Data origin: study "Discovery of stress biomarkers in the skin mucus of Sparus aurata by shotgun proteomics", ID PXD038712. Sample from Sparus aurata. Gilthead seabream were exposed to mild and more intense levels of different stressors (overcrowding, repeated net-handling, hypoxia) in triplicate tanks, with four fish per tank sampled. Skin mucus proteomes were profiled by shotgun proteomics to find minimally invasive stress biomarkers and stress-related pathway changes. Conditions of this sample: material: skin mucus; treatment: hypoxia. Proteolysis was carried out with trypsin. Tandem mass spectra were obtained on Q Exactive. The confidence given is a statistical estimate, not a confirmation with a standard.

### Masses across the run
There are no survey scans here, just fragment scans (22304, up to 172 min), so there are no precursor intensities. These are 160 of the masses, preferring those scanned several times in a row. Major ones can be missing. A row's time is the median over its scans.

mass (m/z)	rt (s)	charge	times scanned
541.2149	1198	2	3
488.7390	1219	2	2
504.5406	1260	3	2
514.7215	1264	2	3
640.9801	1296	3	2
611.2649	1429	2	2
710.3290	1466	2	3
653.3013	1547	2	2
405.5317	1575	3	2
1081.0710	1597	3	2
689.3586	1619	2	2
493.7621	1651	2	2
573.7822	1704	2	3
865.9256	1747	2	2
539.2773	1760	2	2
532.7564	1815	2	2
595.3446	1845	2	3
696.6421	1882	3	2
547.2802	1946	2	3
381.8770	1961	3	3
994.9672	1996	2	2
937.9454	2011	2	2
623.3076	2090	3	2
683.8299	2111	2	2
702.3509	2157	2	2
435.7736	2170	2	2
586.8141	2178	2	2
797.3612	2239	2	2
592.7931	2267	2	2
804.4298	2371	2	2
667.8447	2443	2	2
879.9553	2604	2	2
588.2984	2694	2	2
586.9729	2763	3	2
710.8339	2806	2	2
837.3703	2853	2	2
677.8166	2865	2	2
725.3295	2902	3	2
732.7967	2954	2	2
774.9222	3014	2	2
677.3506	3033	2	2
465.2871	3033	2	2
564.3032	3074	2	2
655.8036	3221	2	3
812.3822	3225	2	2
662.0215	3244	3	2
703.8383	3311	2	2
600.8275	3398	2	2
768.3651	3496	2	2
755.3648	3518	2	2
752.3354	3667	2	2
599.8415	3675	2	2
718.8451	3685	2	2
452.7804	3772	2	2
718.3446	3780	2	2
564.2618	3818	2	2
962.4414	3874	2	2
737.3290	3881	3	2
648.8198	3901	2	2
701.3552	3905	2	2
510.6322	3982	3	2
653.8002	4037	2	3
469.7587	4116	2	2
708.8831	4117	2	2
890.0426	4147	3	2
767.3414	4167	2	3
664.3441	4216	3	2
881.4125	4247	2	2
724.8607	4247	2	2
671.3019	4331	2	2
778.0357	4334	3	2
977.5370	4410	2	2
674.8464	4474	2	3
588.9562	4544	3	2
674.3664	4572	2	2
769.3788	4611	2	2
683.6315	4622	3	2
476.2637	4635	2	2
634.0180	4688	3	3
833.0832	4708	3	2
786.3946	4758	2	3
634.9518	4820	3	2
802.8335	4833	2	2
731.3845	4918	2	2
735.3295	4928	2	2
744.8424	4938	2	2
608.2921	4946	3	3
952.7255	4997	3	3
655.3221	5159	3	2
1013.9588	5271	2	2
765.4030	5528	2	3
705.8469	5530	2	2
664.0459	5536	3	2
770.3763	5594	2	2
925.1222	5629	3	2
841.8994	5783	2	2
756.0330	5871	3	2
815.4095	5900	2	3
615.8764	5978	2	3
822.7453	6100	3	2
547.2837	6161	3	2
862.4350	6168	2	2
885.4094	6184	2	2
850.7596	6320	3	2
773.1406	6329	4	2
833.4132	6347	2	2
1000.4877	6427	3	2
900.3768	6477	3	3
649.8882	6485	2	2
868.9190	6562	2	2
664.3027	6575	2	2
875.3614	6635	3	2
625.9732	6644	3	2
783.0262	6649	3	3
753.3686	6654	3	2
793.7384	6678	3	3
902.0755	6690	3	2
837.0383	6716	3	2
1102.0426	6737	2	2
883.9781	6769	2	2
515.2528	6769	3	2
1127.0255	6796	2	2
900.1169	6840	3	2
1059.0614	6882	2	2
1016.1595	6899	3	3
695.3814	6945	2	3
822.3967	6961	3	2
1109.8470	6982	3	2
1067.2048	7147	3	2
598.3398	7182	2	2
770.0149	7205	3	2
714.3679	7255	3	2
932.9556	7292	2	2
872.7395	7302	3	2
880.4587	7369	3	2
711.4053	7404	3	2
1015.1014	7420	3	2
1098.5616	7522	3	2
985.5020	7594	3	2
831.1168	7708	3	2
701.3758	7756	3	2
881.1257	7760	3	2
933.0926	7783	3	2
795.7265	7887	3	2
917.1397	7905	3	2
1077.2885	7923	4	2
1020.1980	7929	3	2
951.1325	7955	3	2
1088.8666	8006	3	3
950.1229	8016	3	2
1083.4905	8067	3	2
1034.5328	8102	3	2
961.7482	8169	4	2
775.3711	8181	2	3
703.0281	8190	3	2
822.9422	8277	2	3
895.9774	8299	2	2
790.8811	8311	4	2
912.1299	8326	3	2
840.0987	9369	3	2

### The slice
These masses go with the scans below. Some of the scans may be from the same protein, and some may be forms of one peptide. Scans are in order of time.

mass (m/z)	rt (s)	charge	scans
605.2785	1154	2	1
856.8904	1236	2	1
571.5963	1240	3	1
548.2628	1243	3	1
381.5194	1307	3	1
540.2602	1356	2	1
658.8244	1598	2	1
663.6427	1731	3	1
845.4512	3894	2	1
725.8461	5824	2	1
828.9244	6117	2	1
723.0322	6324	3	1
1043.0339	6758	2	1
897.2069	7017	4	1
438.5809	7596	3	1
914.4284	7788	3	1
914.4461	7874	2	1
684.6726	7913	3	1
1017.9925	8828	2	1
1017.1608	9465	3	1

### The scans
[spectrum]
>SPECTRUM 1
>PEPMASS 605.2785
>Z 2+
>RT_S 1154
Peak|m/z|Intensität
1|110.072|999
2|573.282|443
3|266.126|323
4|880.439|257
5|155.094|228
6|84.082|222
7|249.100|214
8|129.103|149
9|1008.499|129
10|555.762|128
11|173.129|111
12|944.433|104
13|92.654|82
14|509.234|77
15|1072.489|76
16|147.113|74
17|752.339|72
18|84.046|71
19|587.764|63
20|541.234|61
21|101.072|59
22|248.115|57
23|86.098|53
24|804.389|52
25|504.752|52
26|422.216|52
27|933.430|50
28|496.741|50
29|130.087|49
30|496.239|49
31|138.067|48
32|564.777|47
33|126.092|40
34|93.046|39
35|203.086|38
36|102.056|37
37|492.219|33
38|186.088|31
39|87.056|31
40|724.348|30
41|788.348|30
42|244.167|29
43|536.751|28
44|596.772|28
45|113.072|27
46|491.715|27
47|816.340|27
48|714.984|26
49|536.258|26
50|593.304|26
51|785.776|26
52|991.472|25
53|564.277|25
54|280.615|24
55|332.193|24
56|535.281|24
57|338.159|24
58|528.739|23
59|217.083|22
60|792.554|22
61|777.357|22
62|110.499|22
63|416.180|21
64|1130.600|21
Leading candidate: unknown

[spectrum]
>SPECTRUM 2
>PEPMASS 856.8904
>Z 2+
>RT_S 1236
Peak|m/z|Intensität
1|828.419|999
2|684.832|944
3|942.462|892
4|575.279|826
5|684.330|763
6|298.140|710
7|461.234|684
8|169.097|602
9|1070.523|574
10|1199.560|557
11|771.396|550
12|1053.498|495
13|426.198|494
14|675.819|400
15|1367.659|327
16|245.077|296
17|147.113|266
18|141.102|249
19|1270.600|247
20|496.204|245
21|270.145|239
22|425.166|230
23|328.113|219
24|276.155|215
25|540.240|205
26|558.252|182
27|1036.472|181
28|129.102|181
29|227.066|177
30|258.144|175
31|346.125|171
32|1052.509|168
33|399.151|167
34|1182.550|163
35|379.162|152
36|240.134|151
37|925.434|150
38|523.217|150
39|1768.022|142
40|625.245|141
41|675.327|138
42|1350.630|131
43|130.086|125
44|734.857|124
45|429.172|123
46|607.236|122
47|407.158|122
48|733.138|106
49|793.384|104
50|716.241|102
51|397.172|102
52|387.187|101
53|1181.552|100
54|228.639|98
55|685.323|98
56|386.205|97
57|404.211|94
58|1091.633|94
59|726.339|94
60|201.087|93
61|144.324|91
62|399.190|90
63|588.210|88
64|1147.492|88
Leading candidate: EDTPAEQNGPVNGQEK, high, 99%
Marked peaks:
129.10  y1-H2O+
130.09  y1-NH3+
141.10  internal PA-CO
147.11  y1+
169.10  internal PA
201.09  internal AE
227.07  b2-H2O+
245.08  b2+
258.14  y2-H2O+
270.15  internal TPA
276.16  y2+
298.14  internal PAE
328.11  b3-H2O+
346.13  b3+
386.21  y3-H2O+
387.19  y3-NH3+
399.19  internal TPAE
404.21  y3+
425.17  b4-H2O+
426.20  internal PAEQ
429.17  internal EQNG
461.23  y4+
496.20  b5-H2O+
540.24  internal PAEQN
558.25  y5-NH3+
575.28  y5+
625.25  b6-H2O+
675.33  y13-H2O++
675.82  y13-NH3++
684.33  y13++
684.83  y13++ 13C
726.34  y14-NH3++
734.86  y14++
771.40  y7+
828.42  y8+
925.43  y9-NH3+
942.46  y9+
1052.51  y10-H2O+
1053.50  y10-NH3+
1070.52  y10+
1181.55  y11-H2O+
1199.56  y11+
1270.60  y12+
1350.63  y13-NH3+
1367.66  y13+

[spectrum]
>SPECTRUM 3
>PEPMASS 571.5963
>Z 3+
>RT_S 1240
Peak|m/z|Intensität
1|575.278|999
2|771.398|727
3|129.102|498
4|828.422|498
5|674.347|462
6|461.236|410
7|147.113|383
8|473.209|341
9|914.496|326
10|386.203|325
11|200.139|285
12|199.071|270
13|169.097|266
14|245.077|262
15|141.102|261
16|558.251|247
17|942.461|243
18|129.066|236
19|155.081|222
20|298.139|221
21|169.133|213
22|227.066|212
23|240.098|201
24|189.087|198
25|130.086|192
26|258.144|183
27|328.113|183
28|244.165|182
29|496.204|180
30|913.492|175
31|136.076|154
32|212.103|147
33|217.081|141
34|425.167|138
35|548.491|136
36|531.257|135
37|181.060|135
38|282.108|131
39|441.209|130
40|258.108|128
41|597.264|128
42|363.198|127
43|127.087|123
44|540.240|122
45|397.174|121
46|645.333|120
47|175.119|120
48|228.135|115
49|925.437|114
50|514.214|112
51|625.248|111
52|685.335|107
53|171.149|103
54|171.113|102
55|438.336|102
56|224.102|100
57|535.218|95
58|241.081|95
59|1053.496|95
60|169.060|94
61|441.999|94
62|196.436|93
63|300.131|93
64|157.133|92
Same neutral mass as scan 2, at another charge and at about the same time. Shared peaks include scan 2's b2+, y1+, y4+, y5+, y7+, y8+ and y9+.
Leading candidate: EDTPAEQNGPVNGQEK, high, 99%
Marked peaks:
127.09  internal GP-CO
129.10  y1-H2O+
130.09  y1-NH3+
141.10  internal PA-CO
147.11  y1+
155.08  internal GP
169.10  internal PA
217.08  a2+
227.07  b2-H2O+
240.10  internal EQ-H2O
245.08  b2+
258.11  internal EQ
258.14  y2-H2O+
298.14  internal PAE
300.13  internal QNG
328.11  b3-H2O+
386.20  y7++
425.17  b4-H2O+
461.24  y4+
496.20  b5-H2O+
514.21  b5+
540.24  internal PAEQN
558.25  y5-NH3+
575.28  y5+
597.26  internal PAEQNG
625.25  b6-H2O+
674.35  y6+
771.40  y7+
828.42  y8+
925.44  y9-NH3+
942.46  y9+
1053.50  y10-NH3+

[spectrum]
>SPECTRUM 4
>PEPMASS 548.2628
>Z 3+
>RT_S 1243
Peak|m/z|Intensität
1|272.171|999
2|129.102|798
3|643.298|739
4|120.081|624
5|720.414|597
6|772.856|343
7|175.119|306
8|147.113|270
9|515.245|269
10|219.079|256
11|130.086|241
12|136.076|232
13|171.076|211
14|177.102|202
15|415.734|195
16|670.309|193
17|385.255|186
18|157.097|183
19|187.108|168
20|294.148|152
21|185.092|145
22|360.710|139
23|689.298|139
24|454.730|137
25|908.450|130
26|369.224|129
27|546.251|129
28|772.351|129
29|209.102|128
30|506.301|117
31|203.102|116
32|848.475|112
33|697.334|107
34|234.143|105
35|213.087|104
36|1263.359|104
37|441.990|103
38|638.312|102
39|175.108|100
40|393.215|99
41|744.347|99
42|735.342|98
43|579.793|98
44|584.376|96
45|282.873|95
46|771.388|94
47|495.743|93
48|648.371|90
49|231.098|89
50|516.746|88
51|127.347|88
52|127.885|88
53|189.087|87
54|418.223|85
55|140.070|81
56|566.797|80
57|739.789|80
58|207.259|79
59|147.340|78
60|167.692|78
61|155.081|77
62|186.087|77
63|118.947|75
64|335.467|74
Leading candidate: VGFSTQDHKPC[+57.0215]NPR, high, 99%
Marked peaks:
120.08  F immonium
129.10  a2+
157.10  b2+
175.12  y1+
272.17  y2+
454.73  y7++
546.25  y4+
643.30  y5+
670.31  y11++
771.39  y6+
772.35  y13++
908.45  y7+

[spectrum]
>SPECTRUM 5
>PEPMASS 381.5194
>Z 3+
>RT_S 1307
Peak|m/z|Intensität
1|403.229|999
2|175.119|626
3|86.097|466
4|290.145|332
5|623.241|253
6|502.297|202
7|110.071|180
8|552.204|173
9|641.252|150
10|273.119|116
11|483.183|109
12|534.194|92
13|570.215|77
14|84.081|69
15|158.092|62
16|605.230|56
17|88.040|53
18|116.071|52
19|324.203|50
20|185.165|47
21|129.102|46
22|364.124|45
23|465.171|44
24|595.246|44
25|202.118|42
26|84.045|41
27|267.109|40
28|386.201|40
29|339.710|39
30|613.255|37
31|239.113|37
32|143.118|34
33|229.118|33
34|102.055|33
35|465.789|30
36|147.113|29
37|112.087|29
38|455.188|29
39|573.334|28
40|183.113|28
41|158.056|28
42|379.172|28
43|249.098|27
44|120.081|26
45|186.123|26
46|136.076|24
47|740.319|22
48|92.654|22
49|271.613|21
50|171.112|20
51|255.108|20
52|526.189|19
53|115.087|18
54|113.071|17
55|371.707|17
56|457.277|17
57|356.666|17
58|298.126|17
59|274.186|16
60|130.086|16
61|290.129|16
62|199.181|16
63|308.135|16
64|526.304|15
Leading candidate: DEHTSAVLDR, high, 99%
Marked peaks:
84.05  E-H2O immonium
86.10  L/I immonium
88.04  a1+
102.06  E immonium
110.07  H immonium
112.09  R-NH3 immonium
143.12  internal AV-CO
158.09  y1-NH3+
171.11  internal AV
175.12  y1+
202.12  y3++
229.12  internal LD
239.11  internal HT
249.10  internal EH-H2O
267.11  internal EH
273.12  y2-NH3+
290.15  y2+
364.12  b3-H2O+
386.20  y3-NH3+
403.23  y3+
455.19  a4+
465.17  b4-H2O+
483.18  b4+
502.30  y4+
552.20  b5-H2O+
570.22  b5+
573.33  y5+
613.26  a6+
623.24  b6-H2O+
641.25  b6+
740.32  b7+

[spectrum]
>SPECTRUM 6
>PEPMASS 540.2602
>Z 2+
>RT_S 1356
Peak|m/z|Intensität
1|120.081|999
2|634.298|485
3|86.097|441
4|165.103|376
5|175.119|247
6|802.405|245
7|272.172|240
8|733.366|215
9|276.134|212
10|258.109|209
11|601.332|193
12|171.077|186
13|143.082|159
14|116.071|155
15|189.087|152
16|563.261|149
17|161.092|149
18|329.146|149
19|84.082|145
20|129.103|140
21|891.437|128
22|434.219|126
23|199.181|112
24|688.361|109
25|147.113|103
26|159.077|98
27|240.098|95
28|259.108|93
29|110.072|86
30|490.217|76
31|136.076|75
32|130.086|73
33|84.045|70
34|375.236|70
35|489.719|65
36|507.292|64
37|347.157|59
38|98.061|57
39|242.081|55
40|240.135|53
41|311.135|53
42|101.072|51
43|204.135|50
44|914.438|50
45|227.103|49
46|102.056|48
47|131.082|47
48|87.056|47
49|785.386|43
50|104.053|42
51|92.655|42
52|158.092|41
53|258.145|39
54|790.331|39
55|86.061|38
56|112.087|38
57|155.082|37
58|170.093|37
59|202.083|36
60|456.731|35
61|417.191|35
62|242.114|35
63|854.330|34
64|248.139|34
Leading candidate: STSAVAEMQR, high, 99%
Marked peaks:
84.05  E-H2O immonium
101.07  Q immonium
102.06  E immonium
104.05  M immonium
112.09  R-NH3 immonium
158.09  y1-NH3+
161.09  a2+
171.08  b2-H2O+
175.12  y1+
189.09  b2+
240.14  internal SAV-H2O
258.11  b3-H2O+
258.15  internal SAV
329.15  b4-H2O+
347.16  b4+
417.19  y3-NH3+
434.22  y3+
563.26  y4+
634.30  y5+
733.37  y6+
891.44  y8+
Likely interfering peptide: FQNSPEVTR/2 at m/z 539.27, with b2+ 276.13, y3+ 375.24, y5+ 601.33, y6+ 688.36, y7+ 802.41

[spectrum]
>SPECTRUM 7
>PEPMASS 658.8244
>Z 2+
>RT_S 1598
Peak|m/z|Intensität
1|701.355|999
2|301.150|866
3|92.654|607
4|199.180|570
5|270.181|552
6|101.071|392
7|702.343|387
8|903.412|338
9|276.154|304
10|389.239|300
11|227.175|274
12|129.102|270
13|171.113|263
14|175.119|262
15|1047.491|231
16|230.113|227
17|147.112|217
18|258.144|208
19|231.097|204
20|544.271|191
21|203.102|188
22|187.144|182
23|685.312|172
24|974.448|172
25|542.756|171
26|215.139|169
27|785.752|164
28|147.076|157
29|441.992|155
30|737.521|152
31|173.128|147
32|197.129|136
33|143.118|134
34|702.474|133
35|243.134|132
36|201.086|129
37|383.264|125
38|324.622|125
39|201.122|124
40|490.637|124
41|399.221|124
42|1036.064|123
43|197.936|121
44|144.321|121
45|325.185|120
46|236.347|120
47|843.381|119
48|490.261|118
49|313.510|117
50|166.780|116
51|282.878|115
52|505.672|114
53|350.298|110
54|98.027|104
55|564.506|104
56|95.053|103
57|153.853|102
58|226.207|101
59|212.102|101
Leading candidate: LTQASDPNLSDR, high, 99%
Marked peaks:
101.07  Q immonium
175.12  y1+
187.14  a2+
197.13  b2-H2O+
215.14  b2+
301.15  internal TQA
325.19  b3-H2O+
490.26  y4+
542.76  y10-H2O++
701.36  y6+
903.41  y8+
974.45  y9+

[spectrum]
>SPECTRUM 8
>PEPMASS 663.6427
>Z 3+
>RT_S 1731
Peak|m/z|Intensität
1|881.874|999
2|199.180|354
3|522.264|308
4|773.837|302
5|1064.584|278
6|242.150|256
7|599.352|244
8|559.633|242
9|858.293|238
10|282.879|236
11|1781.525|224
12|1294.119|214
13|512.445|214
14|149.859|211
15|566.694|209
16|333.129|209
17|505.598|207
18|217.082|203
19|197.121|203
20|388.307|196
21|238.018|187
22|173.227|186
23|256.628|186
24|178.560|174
Leading candidate: LLSEGDSEDSRDQPVEGR, low, 60%; or other, low, 40%
Marked peaks:
199.18  a2+
522.26  y9++
773.84  y14++
881.87  y16++

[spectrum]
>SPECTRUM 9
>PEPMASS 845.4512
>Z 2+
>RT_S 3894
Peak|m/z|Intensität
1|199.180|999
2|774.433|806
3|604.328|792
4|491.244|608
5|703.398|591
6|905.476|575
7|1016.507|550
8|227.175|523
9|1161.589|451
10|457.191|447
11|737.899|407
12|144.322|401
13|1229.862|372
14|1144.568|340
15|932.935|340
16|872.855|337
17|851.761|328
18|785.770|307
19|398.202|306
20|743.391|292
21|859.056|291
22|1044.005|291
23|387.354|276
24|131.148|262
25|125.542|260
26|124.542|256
Leading candidate: ILSSQQQMAVLDQTK, fairly high, 90%
Marked peaks:
199.18  a2+
227.18  b2+
491.24  y4+
604.33  y5+
703.40  y6+
774.43  y7+
905.48  y8+
1016.51  y9-NH3+
1144.57  y10-NH3+
1161.59  y10+

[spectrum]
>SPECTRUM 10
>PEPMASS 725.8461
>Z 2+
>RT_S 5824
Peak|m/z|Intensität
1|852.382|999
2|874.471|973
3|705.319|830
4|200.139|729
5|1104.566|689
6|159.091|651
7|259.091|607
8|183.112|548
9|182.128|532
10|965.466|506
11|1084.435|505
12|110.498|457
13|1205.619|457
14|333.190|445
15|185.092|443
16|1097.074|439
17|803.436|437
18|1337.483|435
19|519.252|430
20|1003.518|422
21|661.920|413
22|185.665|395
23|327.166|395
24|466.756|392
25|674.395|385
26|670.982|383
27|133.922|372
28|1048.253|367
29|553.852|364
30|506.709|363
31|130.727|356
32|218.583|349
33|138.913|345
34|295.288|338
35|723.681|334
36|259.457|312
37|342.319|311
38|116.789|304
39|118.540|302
Leading candidate: QVEEIFGEDAWK, fairly high, 90%
Marked peaks:
159.09  W immonium
200.14  a2+
333.19  y2+
519.25  y4+
705.32  y6+
852.38  y7+
965.47  y8+

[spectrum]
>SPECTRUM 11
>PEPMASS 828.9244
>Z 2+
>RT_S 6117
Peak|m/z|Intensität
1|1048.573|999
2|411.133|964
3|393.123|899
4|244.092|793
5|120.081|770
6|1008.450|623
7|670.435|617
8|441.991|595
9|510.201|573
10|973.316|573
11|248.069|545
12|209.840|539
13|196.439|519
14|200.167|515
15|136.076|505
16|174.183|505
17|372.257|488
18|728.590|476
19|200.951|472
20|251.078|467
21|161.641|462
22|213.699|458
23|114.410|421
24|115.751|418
Leading candidate: C[+57.0215]SYVVTNGLGVNVFK, fairly high, 90%
Marked peaks:
120.08  F immonium
136.08  Y immonium
248.07  b2+
393.12  b3-H2O+
411.13  b3+
510.20  b4+
1048.57  y10+

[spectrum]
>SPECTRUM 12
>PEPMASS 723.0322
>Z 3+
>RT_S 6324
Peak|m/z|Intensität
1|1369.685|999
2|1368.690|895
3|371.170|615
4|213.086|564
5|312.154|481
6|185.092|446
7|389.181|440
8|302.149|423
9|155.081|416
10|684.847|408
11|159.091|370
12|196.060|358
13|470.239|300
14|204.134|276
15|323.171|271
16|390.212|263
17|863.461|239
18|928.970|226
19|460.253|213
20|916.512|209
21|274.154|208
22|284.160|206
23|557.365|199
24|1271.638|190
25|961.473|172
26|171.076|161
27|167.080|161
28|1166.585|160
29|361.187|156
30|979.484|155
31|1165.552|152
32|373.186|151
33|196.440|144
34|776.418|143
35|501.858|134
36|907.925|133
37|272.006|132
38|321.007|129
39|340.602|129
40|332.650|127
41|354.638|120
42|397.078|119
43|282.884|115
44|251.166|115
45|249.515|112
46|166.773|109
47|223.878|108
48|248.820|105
Leading candidate: DPVPGFSVPAAEHSTITAWGK, fairly high, 90%
Marked peaks:
159.09  W immonium
185.09  a2+
204.13  y2+
213.09  b2+
284.16  a3+
302.15  internal PGF
312.15  b3+
373.19  y3-NH3+
389.18  internal PGFS
390.21  y3+
684.85  y13++
863.46  y8+
1271.64  y12+
1368.69  y13+
1369.69  y13+ 13C

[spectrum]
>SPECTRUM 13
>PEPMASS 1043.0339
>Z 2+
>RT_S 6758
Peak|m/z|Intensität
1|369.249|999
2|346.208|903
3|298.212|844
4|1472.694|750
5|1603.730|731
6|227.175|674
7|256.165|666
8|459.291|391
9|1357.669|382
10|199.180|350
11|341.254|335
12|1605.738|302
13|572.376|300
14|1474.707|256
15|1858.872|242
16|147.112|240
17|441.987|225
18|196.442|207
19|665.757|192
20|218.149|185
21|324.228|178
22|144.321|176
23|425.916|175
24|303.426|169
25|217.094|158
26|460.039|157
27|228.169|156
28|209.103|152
Leading candidate: LLAALMDDEGGNGQQLLGAAK, high, 99%
Marked peaks:
147.11  y1+
199.18  a2+
218.15  y2+
227.18  b2+
256.17  internal LAA
298.21  b3+
341.25  a4+
346.21  y4+
369.25  b4+
459.29  y5+
572.38  y6+
1357.67  y14+
1472.69  y15+
1603.73  y16+

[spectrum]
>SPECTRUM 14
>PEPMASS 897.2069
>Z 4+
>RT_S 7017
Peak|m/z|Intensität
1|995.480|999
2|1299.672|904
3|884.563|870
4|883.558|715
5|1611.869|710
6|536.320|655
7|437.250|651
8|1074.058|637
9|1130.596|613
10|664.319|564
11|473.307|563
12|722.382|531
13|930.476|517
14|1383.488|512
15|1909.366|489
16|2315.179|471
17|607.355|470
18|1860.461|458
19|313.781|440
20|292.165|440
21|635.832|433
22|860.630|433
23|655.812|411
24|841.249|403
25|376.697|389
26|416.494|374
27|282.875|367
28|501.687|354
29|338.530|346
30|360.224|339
Leading candidate: HTVVVADTGDFNAIDEYKPQDATTNPSLILAAAK, fairly high, 90%
Marked peaks:
360.22  y4+
437.25  b4+
473.31  y5+
536.32  b5+
607.36  b6+
664.32  b13++
722.38  b7+
883.56  y9+
995.48  b10+

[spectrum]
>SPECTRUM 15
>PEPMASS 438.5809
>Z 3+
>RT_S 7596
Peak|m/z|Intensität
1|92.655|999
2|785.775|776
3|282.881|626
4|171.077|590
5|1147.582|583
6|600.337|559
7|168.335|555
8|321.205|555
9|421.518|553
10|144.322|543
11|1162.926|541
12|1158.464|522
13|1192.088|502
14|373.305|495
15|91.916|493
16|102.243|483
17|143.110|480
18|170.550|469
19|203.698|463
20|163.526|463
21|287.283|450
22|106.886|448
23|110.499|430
Leading candidate: RTAAVTNTNLPR, low, 60%; or other, low, 40%
Marked peaks:
600.34  b6+

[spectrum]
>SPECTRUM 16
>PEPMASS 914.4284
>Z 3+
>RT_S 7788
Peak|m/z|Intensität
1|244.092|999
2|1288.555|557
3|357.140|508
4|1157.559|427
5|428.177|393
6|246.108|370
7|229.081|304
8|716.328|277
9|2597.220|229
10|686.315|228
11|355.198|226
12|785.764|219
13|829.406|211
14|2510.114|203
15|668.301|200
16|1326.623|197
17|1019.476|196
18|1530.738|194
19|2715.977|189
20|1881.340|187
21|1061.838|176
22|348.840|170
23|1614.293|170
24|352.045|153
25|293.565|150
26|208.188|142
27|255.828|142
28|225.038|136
Leading candidate: [+42.0106]-ADQAPSVAMEAVLKPSC[+57.0215]DLPEDMPK, fairly high, 90%
Marked peaks:
229.08  b2+
355.20  internal APSV
357.14  b3+
428.18  b4+
716.33  y6+
829.41  y7+
1157.56  y21++
1288.56  y11+

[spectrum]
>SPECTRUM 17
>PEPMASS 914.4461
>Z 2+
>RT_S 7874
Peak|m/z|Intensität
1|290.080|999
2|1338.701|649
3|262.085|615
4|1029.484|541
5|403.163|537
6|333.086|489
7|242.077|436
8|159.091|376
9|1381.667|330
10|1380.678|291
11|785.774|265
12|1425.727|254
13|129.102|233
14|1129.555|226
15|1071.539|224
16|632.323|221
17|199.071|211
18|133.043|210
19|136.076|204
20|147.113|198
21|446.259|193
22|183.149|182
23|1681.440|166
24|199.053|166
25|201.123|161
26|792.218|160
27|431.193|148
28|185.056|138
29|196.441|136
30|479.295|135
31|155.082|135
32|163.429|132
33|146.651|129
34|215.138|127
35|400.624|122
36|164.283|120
Leading candidate: C[+57.0215]EISPLVSYFGEGLEK, fairly high, 90%
Marked peaks:
129.10  y1-H2O+
133.04  a1+
136.08  Y immonium
147.11  y1+
201.12  internal IS
262.09  a2+
290.08  b2+
403.16  b3+
446.26  y4+
632.32  y6+
1029.48  y9+
1338.70  y12+
1425.73  y13+

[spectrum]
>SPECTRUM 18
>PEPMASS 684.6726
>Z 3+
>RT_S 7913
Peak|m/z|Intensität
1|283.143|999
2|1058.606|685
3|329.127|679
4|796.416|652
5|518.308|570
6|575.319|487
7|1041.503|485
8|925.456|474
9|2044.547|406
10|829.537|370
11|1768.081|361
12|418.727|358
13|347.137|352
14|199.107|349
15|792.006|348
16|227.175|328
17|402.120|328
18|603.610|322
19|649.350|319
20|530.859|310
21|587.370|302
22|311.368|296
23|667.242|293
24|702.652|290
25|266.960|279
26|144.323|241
Leading candidate: C[+57.0215]SVLPLSQNQEFMPFVR, fairly high, 90%
Marked peaks:
329.13  b3-H2O+
347.14  b3+
518.31  y4+
649.35  y5+
796.42  y6+
925.46  y7+

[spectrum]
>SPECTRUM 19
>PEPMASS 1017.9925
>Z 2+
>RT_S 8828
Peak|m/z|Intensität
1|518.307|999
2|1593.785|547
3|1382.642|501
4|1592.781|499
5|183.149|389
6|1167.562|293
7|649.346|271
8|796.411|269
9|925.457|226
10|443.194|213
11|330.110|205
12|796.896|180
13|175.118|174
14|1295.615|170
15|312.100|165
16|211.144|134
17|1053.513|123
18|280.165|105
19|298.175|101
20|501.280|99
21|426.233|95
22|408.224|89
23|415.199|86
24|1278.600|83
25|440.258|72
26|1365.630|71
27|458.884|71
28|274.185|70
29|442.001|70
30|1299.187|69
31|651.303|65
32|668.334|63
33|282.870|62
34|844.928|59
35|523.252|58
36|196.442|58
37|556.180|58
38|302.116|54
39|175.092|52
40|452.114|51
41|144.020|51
Leading candidate: not identified

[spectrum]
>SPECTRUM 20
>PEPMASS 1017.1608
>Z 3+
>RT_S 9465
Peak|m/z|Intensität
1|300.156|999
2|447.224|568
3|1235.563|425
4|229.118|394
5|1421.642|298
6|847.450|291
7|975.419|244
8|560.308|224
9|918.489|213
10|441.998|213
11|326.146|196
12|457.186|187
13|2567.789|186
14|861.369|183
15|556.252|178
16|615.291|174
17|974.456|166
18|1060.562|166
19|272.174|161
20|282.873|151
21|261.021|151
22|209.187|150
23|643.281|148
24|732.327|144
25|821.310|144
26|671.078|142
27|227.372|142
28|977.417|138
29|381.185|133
Leading candidate: DLAFIQDPDGYWIEILSPNNMVSLMAP, low, 60%; or other, low, 40%
Marked peaks:
229.12  b2+
300.16  b3+
326.15  internal PNN
447.22  b4+
457.19  internal PNNM
556.25  internal PNNMV
560.31  b5+
1235.56  b11+
1421.64  b12+

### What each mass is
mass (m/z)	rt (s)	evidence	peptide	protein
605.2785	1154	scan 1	unknown	-
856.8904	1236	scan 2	EDTPAEQNGPVNGQEK	HSPA4
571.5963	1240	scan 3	EDTPAEQNGPVNGQEK	HSPA4
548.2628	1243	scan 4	VGFSTQDHKPC[+57.0215]NPR	ppm1bb
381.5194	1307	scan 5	DEHTSAVLDR	hpxa
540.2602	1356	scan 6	STSAVAEMQR	si:ch211-105c13.3
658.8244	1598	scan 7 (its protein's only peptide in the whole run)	LTQASDPNLSDR	ARMC8 (rests on one peptide)
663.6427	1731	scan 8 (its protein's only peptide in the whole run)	LLSEGDSEDSRDQPVEGR (uncertain)	RNF123, if the peptide is right (rests on one peptide)
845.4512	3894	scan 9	ILSSQQQMAVLDQTK	TLN1
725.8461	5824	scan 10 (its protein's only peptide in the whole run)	QVEEIFGEDAWK	GTPase IMAP family member 7-like (A0A671XGK6) (rests on one peptide)
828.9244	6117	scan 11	C[+57.0215]SYVVTNGLGVNVFK	NAMPT
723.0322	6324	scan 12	DPVPGFSVPAAEHSTITAWGK	NAMPT
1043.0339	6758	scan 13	LLAALMDDEGGNGQQLLGAAK	TLN1
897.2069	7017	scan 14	HTVVVADTGDFNAIDEYKPQDATTNPSLILAAAK	TALDO1
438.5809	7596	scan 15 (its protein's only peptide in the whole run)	RTAAVTNTNLPR (uncertain)	moto, if the peptide is right (rests on one peptide)
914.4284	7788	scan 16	[+42.0106]-ADQAPSVAMEAVLKPSC[+57.0215]DLPEDMPK	DHPS
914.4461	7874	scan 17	C[+57.0215]EISPLVSYFGEGLEK	UAP1L1
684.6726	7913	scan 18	C[+57.0215]SVLPLSQNQEFMPFVR	GARS1
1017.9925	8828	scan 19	unknown	-
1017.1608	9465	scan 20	DLAFIQDPDGYWIEILSPNNMVSLMAP (uncertain)	GLO1, if the peptide is right

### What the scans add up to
- Scans 9 and 13: 2 peptides of Talin 1 (TLN1, A0A671YKN7). These scans cover residues 593-613 and 1724-1738 of its 2514 residues.
- Scans 11 and 12: 2 peptides of Nicotinamide phosphoribosyltransferase (NAMPT, A0A671Z1X5). These scans cover residues 234-254 and 400-414 of its 486 residues.